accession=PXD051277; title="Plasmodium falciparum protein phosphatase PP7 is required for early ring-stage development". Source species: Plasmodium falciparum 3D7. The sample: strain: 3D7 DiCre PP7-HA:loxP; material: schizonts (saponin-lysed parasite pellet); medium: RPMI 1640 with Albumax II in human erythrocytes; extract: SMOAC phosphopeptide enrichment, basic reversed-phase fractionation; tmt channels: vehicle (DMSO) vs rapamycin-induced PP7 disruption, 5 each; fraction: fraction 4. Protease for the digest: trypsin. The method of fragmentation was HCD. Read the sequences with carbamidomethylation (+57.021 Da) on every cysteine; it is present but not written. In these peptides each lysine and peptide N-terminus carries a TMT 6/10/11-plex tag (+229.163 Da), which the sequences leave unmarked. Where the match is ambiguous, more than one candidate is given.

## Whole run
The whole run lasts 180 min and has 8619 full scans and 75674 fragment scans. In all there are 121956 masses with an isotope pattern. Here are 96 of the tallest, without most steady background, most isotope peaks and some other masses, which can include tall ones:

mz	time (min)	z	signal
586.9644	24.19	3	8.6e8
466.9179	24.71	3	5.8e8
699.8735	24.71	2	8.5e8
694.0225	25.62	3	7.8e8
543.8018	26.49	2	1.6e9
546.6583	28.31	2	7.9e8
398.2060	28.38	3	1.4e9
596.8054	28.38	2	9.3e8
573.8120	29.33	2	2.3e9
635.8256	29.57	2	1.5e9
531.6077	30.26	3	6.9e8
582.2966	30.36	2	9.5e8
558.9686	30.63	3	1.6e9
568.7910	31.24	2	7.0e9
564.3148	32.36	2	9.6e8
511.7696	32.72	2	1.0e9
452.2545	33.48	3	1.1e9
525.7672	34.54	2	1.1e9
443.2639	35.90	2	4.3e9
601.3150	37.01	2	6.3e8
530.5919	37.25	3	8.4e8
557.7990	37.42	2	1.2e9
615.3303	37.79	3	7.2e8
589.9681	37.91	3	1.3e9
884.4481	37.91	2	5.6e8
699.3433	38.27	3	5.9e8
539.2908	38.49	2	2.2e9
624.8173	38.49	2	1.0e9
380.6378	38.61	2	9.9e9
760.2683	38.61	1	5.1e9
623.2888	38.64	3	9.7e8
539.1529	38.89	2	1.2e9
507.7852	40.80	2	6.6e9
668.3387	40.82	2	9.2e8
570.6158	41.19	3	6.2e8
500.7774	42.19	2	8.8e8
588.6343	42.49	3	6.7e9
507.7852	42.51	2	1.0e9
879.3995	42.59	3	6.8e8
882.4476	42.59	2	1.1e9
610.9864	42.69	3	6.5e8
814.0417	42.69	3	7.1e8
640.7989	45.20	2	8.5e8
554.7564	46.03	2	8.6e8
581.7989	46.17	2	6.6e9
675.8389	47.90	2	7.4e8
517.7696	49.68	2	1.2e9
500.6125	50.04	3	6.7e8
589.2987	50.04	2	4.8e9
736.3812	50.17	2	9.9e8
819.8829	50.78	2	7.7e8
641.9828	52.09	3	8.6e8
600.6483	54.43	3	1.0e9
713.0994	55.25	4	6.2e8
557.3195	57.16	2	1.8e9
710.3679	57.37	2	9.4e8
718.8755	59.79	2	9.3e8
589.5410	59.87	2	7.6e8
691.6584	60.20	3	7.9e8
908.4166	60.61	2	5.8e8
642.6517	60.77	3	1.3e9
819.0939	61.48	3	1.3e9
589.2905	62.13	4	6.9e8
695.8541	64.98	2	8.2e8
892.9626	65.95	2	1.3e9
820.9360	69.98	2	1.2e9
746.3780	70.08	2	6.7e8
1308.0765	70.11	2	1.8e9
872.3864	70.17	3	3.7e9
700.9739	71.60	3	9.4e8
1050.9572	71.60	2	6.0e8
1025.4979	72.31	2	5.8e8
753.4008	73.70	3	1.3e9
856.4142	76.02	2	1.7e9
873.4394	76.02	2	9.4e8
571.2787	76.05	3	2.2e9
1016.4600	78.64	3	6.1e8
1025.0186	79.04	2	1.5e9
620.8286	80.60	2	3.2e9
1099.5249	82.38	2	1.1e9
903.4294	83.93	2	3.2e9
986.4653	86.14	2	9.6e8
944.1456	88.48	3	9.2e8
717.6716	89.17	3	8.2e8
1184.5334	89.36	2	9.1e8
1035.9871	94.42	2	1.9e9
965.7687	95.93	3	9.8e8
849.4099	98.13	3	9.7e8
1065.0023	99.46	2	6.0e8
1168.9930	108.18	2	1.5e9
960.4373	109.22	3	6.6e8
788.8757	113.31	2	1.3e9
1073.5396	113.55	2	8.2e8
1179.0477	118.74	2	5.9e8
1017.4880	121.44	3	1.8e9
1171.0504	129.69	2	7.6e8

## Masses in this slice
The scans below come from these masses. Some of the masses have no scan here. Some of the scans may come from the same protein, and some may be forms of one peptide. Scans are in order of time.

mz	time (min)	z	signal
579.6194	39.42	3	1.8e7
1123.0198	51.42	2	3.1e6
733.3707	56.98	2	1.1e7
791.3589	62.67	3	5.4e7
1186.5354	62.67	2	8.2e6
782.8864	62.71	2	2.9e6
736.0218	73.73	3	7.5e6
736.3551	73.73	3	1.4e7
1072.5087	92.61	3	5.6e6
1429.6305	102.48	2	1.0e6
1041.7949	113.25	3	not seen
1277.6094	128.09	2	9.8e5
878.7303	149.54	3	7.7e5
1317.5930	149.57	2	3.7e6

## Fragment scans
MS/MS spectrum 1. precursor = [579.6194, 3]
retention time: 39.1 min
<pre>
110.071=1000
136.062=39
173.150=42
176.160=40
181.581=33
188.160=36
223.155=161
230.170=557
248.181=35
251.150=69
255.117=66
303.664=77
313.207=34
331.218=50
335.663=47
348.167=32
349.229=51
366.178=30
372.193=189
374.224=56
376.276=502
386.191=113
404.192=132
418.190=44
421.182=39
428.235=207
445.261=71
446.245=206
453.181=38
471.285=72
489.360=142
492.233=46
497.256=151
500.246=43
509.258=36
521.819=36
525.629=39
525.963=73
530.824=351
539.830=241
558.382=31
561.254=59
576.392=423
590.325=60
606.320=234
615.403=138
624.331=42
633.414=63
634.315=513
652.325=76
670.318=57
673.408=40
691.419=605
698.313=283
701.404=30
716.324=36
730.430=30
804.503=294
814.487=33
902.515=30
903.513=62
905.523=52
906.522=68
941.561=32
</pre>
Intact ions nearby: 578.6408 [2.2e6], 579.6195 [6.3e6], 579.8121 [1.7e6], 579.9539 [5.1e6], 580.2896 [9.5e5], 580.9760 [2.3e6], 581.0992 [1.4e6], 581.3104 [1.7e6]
Call: M[+15.9949]DS[+79.9663]HHIDSIK
Reliability: near certain
Source protein: Phosphatidylinositol 4-kinase, putative (PF3D7_0419900, B9ZSJ6)
Fragment matches: immonium H (110.071), internal HI-CO (223.155), cleaved tag (230.170), internal HI (251.150), internal HID (366.178), y1 (376.276), b5-H3PO4^2+ (418.190), b2-CH4SO (428.235), y6^2+ (471.285), y2 (489.360), b2 (492.233), y3-H2O (558.382), b3-H3PO4 (561.254), y3 (576.392), y4-H2O (673.408), y4 (691.419), b4-H3PO4 (698.313), y5 (804.503), y6 (941.561)

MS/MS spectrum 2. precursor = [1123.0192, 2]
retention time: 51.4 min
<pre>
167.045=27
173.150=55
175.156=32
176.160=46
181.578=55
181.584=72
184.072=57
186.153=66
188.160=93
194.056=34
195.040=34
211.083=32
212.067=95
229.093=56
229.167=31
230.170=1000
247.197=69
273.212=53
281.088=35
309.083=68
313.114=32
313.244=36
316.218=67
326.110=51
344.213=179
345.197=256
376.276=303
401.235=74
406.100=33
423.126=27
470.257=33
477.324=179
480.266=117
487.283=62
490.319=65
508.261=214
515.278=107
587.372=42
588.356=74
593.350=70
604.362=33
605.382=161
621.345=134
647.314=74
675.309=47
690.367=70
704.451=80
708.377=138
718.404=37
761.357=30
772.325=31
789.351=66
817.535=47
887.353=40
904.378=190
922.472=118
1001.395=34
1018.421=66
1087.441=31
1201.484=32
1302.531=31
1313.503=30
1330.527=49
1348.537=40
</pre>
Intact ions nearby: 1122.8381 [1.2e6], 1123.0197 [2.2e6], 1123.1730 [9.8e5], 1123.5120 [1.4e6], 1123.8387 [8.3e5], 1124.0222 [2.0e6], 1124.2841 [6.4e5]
Call: NGNCNDNS[+79.9663]NELVQTK
Reliability: near certain
Source protein: Phosphatidylinositol 4-kinase, putative (PF3D7_0419900, B9ZSJ6)
Fragment matches: cleaved tag (230.170), a1 (316.218), b1 (344.213), y1 (376.276), b2 (401.235), y2 (477.324), a3 (487.283), b3 (515.278), y3-H2O (587.372), y3-NH3 (588.356), y3 (605.382), a4 (647.314), b4 (675.309), y4 (704.451), a5 (761.357), b5-NH3 (772.325), b5 (789.351), y5 (817.535), b6-NH3 (887.353), b6 (904.378), b7-NH3 (1001.395), b7 (1018.421), b8-H3PO4 (1087.441), b9-H3PO4 (1201.484), b10-H3PO4 (1330.527)

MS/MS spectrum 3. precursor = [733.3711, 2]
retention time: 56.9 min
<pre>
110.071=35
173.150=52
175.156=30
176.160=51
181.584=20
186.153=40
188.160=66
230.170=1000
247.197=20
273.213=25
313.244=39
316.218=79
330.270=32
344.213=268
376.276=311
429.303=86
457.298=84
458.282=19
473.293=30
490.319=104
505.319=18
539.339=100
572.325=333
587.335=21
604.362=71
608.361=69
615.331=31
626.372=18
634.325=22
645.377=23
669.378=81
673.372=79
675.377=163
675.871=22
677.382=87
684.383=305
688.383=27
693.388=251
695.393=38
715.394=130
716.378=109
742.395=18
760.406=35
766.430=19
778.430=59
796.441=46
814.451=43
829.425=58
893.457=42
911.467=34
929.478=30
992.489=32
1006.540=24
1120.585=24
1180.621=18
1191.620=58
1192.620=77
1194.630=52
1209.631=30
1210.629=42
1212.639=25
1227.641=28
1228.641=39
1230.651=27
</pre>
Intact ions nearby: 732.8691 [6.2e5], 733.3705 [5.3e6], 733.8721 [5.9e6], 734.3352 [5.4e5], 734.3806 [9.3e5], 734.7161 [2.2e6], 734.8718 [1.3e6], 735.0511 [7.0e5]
Call: NIDTSS[+79.9663]YK
Reliability: likely
Lower-ranked matches: NIDTS[+79.9663]SYK (long shot)
Positional isomers that this scan does not fully resolve.
Source protein: Phosphatidylinositol 4-kinase, putative (PF3D7_0419900, B9ZSJ6)
Fragment matches under the best match: cleaved tag (230.170), a1 (316.218), b1 (344.213), y1 (376.276), a2 (429.303), b2 (457.298), y2 (539.339), b3 (572.325), y3-H3PO4 (608.361), a4 (645.377), b4 (673.372), precursor-H3PO4^2+ (684.383), y4-H3PO4 (695.393), b5-H2O (742.395), b5 (760.406), y5-H3PO4 (796.441), b6-H3PO4 (829.425), y6-H3PO4 (911.467), b7-H3PO4 (992.489)

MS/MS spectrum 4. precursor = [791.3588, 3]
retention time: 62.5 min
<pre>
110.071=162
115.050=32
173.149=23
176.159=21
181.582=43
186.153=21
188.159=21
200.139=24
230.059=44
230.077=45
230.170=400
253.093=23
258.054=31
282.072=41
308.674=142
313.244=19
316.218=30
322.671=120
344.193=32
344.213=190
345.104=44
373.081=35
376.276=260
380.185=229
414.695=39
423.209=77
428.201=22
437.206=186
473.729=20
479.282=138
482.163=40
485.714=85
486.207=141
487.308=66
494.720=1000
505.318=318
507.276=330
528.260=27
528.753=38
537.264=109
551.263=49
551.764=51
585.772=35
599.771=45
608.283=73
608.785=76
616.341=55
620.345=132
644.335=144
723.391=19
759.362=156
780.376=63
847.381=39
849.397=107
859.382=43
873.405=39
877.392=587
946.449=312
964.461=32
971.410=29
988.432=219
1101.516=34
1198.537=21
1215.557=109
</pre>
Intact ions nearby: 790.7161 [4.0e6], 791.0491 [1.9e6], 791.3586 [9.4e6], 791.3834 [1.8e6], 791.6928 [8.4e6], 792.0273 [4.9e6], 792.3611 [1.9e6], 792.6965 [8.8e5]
Call: NYHDNDINIPS[+79.9663]CDEK
Reliability: near certain
Source protein: Phosphatidylinositol 4-kinase, putative (PF3D7_0419900, B9ZSJ6)
Fragment matches: immonium H (110.071), internal DN (230.077), cleaved tag (230.170), internal HD (253.093), a1 (316.218), b3^2+ (322.671), b1 (344.213), internal DND (345.104), y1 (376.276), b4^2+ (380.185), b5-H2O^2+ (428.201), b5^2+ (437.206), y6-H3PO4^2+ (473.729), a2 (479.282), internal HDND (482.163), b6-H2O^2+ (485.714), b6-NH3^2+ (486.207), y2-H2O (487.308), b6^2+ (494.720), y2 (505.318), b2 (507.276), b7^2+ (551.263), b7^2+ M+1 (551.764), b8-NH3^2+ (599.771), b8^2+ (608.283), b8^2+ M+1 (608.785), a3 (616.341), y3 (620.345), b3 (644.335), b4 (759.362), y4 (780.376), y5-H3PO4 (849.397), b5 (873.405), y6-H3PO4 (946.449), b6-NH3 (971.410), b6 (988.432), b7 (1101.516), b8-NH3 (1198.537), b8 (1215.557)

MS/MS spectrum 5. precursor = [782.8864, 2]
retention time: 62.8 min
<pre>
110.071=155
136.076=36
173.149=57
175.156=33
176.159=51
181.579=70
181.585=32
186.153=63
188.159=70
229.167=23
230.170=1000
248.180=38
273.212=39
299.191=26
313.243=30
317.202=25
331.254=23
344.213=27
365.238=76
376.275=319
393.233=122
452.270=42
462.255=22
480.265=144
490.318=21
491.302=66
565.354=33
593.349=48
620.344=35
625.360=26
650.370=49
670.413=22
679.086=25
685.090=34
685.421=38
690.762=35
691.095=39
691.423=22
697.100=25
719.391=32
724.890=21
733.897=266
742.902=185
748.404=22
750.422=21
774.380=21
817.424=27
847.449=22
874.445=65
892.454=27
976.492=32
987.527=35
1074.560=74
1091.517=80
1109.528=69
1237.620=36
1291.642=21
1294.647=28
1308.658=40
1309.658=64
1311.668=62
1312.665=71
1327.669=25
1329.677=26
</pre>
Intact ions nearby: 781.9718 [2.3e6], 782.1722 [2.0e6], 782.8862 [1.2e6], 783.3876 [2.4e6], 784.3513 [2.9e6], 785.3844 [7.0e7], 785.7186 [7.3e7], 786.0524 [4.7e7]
Call: YSLGS[+79.9663]QEDK
Reliability: near certain
Source protein: Phosphatidylinositol 4-kinase, putative (PF3D7_0419900, B9ZSJ6)
Fragment matches: immonium Y (136.076), cleaved tag (230.170), a1 (365.238), y1 (376.275), b1 (393.233), a2 (452.270), b2-H2O (462.255), b2 (480.265), y2 (491.302), a3 (565.354), b3 (593.349), y3 (620.344), b4 (650.370), b5-H3PO4 (719.391), precursor-H3PO4^2+ (733.897), y4 (748.404), precursor-NH3^2+ (774.380), y5-H3PO4 (817.424), b6-H3PO4 (847.449), y6-H3PO4 (874.445), b7-H3PO4 (976.492), y7-H3PO4 (987.527), y8-H3PO4 (1074.560), b8-H3PO4 (1091.517)

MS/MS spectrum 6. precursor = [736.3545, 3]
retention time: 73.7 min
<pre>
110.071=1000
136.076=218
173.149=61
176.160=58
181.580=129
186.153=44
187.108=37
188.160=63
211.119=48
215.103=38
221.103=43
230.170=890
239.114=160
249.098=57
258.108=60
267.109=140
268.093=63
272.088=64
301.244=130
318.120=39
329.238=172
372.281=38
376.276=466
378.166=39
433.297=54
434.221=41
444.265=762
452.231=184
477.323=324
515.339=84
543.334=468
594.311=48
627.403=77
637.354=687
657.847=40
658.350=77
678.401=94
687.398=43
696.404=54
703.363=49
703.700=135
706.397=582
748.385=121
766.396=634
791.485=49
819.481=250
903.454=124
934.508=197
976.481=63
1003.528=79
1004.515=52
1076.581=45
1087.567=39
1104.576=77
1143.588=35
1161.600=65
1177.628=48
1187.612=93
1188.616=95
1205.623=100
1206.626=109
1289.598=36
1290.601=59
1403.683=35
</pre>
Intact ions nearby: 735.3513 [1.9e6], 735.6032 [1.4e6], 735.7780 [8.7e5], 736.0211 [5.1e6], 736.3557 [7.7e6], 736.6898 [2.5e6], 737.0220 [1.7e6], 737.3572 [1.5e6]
Call: VDVYLDS[+79.9663]TTHECTK picked at isotope +1
Reliability: very likely
Lower-ranked matches: VDVYLDST[+79.9663]THECTK picked at isotope +1 (long shot)
Positional isomers that this scan does not fully resolve.
Source protein: Phosphatidylinositol 4-kinase, putative (PF3D7_0419900, B9ZSJ6)
Fragment matches under the best match: immonium H (110.071), immonium Y (136.076), internal DV-CO (187.108), internal TH-CO (211.119), internal DV (215.103), internal TH-H2O (221.103), cleaved tag (230.170), internal TH (239.114), internal HE-H2O (249.098), internal HE (267.109), a1 (301.244), b1 (329.238), y1 (376.276), internal DVY (378.166), b2 (444.265), y5^2+ (452.231), y2 (477.323), a3 (515.339), b3 (543.334), y3 (637.354), a4 (678.401), precursor-H3PO4^3+ (703.363), precursor-H3PO4^3+ M+1 (703.700), b4 (706.397), y4-H2O (748.385), y4 (766.396), a5 (791.485), b5 (819.481), y5 (903.454), b6 (934.508), b7-H3PO4 (1003.528), b8-H3PO4 (1104.576), b9-H3PO4 (1205.623), b9-H3PO4 M+1 (1206.626), y9-H3PO4 (1289.598), y9-H3PO4 M+1 (1290.601)

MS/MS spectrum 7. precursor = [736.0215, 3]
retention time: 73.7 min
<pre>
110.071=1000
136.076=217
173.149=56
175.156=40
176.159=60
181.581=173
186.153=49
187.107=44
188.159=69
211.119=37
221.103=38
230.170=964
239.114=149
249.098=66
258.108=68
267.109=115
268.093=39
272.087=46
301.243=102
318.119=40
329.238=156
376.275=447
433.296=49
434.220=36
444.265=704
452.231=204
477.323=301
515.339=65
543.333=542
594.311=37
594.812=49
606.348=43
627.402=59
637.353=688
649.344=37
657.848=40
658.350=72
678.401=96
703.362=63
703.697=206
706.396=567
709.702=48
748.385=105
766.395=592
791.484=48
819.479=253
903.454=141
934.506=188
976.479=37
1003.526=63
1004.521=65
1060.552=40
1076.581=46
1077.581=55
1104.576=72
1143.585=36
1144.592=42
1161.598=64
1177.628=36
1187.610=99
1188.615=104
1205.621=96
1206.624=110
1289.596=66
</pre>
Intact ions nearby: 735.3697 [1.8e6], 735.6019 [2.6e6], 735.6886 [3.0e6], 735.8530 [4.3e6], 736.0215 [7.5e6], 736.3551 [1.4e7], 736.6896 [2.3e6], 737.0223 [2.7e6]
Call: VDVYLDS[+79.9663]TTHECTK
Reliability: very likely
Lower-ranked matches: VDVYLDST[+79.9663]THECTK (long shot)
Positional isomers that this scan does not fully resolve.
Source protein: Phosphatidylinositol 4-kinase, putative (PF3D7_0419900, B9ZSJ6)
Fragment matches under the best match: immonium H (110.071), immonium Y (136.076), internal TH-CO (211.119), internal TH-H2O (221.103), cleaved tag (230.170), internal TH (239.114), internal HE-H2O (249.098), internal HE (267.109), a1 (301.243), b1 (329.238), y1 (376.275), b2 (444.265), y5^2+ (452.231), y2 (477.323), a3 (515.339), b3 (543.333), y3 (637.353), a4 (678.401), precursor-H3PO4^3+ (703.362), b4 (706.396), y4-H2O (748.385), y4 (766.395), a5 (791.484), b5 (819.479), y5 (903.454), b6 (934.506), b7-H3PO4 (1003.526), b7-H3PO4 M+1 (1004.521), b8-H3PO4 (1104.576), b9-H3PO4 (1205.621), b9-H3PO4 M+1 (1206.624), y9-H3PO4 (1289.596)

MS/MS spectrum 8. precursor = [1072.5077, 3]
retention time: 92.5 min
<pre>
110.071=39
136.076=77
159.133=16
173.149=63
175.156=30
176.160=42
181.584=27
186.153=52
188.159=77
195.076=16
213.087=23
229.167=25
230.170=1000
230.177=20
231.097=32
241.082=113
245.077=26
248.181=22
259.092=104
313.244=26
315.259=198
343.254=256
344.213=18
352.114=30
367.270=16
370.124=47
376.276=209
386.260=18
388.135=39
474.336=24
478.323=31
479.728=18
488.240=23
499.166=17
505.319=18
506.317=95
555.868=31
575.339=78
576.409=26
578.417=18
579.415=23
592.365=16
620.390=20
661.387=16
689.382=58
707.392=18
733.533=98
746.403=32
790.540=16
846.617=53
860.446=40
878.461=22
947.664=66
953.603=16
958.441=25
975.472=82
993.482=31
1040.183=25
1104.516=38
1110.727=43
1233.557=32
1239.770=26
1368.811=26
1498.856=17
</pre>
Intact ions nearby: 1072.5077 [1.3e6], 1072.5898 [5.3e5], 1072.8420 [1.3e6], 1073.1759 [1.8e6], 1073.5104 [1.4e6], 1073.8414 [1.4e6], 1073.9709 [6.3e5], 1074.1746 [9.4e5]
Call: IYS[+79.9663]NGNDEEEEEEEEYTLKK
Reliability: near certain
Source protein: Phosphatidylinositol 4-kinase, putative (PF3D7_0419900, B9ZSJ6)
Fragment matches: immonium Y (136.076), cleaved tag (230.170), internal EE-CO (231.097), internal EE-H2O (241.082), internal DE (245.077), internal EE (259.092), a1 (315.259), b1 (343.254), y2^2+ (367.270), internal EEE-H2O (370.124), y1 (376.276), internal EEE (388.135), y4^2+ (474.336), a2 (478.323), b2 (506.317), y5^2+ (555.868), b3-H3PO4 (575.339), y6^2+ (620.390), b4-H3PO4 (689.382), y2 (733.533), b5-H3PO4 (746.403), y3 (846.617), b6-H3PO4 (860.446), y4 (947.664), b7-H3PO4 (975.472), b8-H3PO4 (1104.516), y5 (1110.727), b9-H3PO4 (1233.557), y6 (1239.770), y7 (1368.811)

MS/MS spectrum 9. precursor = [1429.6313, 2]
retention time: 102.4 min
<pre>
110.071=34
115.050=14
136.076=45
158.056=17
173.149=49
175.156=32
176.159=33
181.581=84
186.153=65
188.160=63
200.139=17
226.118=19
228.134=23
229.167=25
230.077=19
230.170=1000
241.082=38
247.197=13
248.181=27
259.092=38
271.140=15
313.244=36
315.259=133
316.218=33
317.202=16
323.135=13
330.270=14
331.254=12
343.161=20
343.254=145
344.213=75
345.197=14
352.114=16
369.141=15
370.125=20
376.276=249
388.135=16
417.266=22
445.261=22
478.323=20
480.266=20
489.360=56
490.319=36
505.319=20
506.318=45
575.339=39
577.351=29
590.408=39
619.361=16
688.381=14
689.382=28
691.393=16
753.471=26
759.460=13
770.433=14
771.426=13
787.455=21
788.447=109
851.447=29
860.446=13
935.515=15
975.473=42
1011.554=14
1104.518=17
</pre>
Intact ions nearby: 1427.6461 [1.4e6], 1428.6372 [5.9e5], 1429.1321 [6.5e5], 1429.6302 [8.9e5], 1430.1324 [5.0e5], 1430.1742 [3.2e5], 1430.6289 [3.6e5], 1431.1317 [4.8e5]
Relative to scan 8, this peptide measures about 357.25 Da lighter. Recurring here: that scan's b1, b2 and y1. Moved by the same mass: scan 8's y3 to 489.360 (y2 here), y4 to 590.408 (y3 here), y5 to 753.471 (y4 here), y7 to 1011.554 (y6 here).
Call: IYS[+79.9663]NGNDEEEEEEEEYTLK
Reliability: near certain
Source protein: Phosphatidylinositol 4-kinase, putative (PF3D7_0419900, B9ZSJ6)
Fragment matches: immonium Y (136.076), cleaved tag (230.170), a1 (315.259), b1 (343.254), internal EEE-H2O (370.125), y1 (376.276), internal EEE (388.135), a2 (478.323), y2 (489.360), b2 (506.318), b3-H3PO4 (575.339), y3 (590.408), b4-H3PO4 (689.382), y4 (753.471), b6-H3PO4 (860.446), b7-H3PO4 (975.473), y6 (1011.554), b8-H3PO4 (1104.518)

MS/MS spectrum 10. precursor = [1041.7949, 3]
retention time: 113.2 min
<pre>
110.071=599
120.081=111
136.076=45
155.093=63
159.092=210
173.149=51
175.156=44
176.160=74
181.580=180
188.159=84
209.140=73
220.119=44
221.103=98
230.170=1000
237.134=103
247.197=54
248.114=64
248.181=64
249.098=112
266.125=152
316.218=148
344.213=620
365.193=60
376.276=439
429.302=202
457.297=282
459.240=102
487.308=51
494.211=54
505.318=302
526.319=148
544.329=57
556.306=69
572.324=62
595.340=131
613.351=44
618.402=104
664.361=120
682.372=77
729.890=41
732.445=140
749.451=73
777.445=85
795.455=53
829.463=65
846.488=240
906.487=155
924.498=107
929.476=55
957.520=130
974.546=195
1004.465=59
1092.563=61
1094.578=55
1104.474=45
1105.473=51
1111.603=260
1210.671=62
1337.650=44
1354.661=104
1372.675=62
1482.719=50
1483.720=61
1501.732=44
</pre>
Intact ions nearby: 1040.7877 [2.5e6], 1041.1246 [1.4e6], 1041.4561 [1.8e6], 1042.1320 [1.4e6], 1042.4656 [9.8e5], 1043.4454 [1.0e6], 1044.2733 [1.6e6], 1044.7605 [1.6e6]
Call: unknown

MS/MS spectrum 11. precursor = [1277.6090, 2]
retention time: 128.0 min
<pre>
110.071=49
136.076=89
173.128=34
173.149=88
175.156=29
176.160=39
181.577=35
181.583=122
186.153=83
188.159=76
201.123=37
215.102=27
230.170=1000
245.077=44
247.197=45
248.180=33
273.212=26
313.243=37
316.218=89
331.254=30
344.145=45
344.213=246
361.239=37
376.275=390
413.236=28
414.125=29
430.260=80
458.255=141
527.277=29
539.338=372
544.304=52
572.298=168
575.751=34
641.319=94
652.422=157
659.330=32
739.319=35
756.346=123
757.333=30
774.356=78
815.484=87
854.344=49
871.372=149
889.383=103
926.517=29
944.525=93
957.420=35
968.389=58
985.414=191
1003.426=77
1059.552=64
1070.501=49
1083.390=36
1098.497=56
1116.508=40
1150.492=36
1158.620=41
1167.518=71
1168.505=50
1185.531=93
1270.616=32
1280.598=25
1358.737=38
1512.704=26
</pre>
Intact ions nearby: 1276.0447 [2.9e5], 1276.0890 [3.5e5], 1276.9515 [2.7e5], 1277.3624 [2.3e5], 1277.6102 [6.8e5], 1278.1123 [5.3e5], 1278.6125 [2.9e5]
Call: NNNSDDNIS[+79.9663]IVDEYIYK
Reliability: near certain
Source protein: Phosphatidylinositol 4-kinase, putative (PF3D7_0419900, B9ZSJ6)
Fragment matches: immonium Y (136.076), internal VD (215.102), cleaved tag (230.170), internal DE (245.077), a1 (316.218), internal VDE (344.145), b1 (344.213), y1 (376.275), a2 (430.260), b2 (458.255), y2 (539.338), a3 (544.304), b3 (572.298), b4-H2O (641.319), y3 (652.422), b4 (659.330), b5-H2O (756.346), b5-NH3 (757.333), b5 (774.356), y4 (815.484), b6-H2O (871.372), b6 (889.383), y5-H2O (926.517), y5 (944.525), b7-H2O (985.414), b7 (1003.426), y6 (1059.552), b8-H2O (1098.497), b8 (1116.508), y7 (1158.620), b9-H3PO4 (1185.531), b12-H3PO4 (1512.704)

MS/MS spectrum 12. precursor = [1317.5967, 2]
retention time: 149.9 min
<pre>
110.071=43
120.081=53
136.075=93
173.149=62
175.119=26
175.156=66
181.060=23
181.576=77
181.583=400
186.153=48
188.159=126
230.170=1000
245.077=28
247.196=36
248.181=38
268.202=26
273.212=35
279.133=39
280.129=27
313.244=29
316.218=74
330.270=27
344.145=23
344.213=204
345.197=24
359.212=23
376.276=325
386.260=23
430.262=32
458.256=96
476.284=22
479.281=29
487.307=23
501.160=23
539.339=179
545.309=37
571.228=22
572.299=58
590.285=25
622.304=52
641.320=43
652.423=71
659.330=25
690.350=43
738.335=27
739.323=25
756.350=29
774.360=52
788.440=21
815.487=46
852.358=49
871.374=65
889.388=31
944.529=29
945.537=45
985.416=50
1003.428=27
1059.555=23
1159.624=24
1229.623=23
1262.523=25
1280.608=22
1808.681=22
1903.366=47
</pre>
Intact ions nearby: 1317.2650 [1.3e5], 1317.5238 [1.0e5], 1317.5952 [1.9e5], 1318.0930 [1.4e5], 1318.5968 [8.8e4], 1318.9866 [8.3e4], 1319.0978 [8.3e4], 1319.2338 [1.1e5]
Against scan 11, the neutral mass is about 79.98 Da heavier. Recurring here: that scan's b2, b3, y1, y2, y3, y4, y5 and y6.
Call: NNNS[+79.9663]DDNIS[+79.9663]IVDEYIYK
Reliability: near certain
Source protein: Phosphatidylinositol 4-kinase, putative (PF3D7_0419900, B9ZSJ6)
Fragment matches: immonium Y (136.075), cleaved tag (230.170), a1 (316.218), internal VDE (344.145), b1 (344.213), y1 (376.276), a2 (430.262), b2 (458.256), y2 (539.339), b3 (572.299), b4-H3PO4 (641.320), y3 (652.423), b5-H3PO4 (756.350), y4 (815.487), b6-H3PO4 (871.374), y5 (944.529), b7-H3PO4 (985.416), y6 (1059.555)

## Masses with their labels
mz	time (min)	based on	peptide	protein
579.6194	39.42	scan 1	M[+15.9949]DS[+79.9663]HHIDSIK	Phosphatidylinositol 4-kinase, putative (B9ZSJ6)
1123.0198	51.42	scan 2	NGNCNDNS[+79.9663]NELVQTK	Phosphatidylinositol 4-kinase, putative (B9ZSJ6)
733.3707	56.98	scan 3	NIDTSS[+79.9663]YK (site uncertain)	Phosphatidylinositol 4-kinase, putative (B9ZSJ6)
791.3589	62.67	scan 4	NYHDNDINIPS[+79.9663]CDEK	Phosphatidylinositol 4-kinase, putative (B9ZSJ6)
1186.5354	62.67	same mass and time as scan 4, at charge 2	NYHDNDINIPS[+79.9663]CDEK	Phosphatidylinositol 4-kinase, putative (B9ZSJ6)
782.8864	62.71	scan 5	YSLGS[+79.9663]QEDK	Phosphatidylinositol 4-kinase, putative (B9ZSJ6)
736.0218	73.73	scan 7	VDVYLDS[+79.9663]TTHECTK (site uncertain)	Phosphatidylinositol 4-kinase, putative (B9ZSJ6)
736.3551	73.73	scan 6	VDVYLDS[+79.9663]TTHECTK picked at isotope +1 (site uncertain)	Phosphatidylinositol 4-kinase, putative (B9ZSJ6)
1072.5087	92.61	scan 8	IYS[+79.9663]NGNDEEEEEEEEYTLKK	Phosphatidylinositol 4-kinase, putative (B9ZSJ6)
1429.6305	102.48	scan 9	IYS[+79.9663]NGNDEEEEEEEEYTLK	Phosphatidylinositol 4-kinase, putative (B9ZSJ6)
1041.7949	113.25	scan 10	no label	-
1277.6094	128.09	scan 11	NNNSDDNIS[+79.9663]IVDEYIYK	Phosphatidylinositol 4-kinase, putative (B9ZSJ6)
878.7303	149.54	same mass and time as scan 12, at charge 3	NNNS[+79.9663]DDNIS[+79.9663]IVDEYIYK	Phosphatidylinositol 4-kinase, putative (B9ZSJ6)
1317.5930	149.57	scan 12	NNNS[+79.9663]DDNIS[+79.9663]IVDEYIYK	Phosphatidylinositol 4-kinase, putative (B9ZSJ6)

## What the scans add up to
- Scans 1, 2, 3, 4, 5, 6, 7, 8, 9, 11 and 12: 9 peptides of Phosphatidylinositol 4-kinase, putative (PF3D7_0419900, B9ZSJ6). These scans cover residues 2782-2798, 3031-3039, 3192-3199, 3222-3231, 3245-3293 and 3569-3583 of its 5035 residues.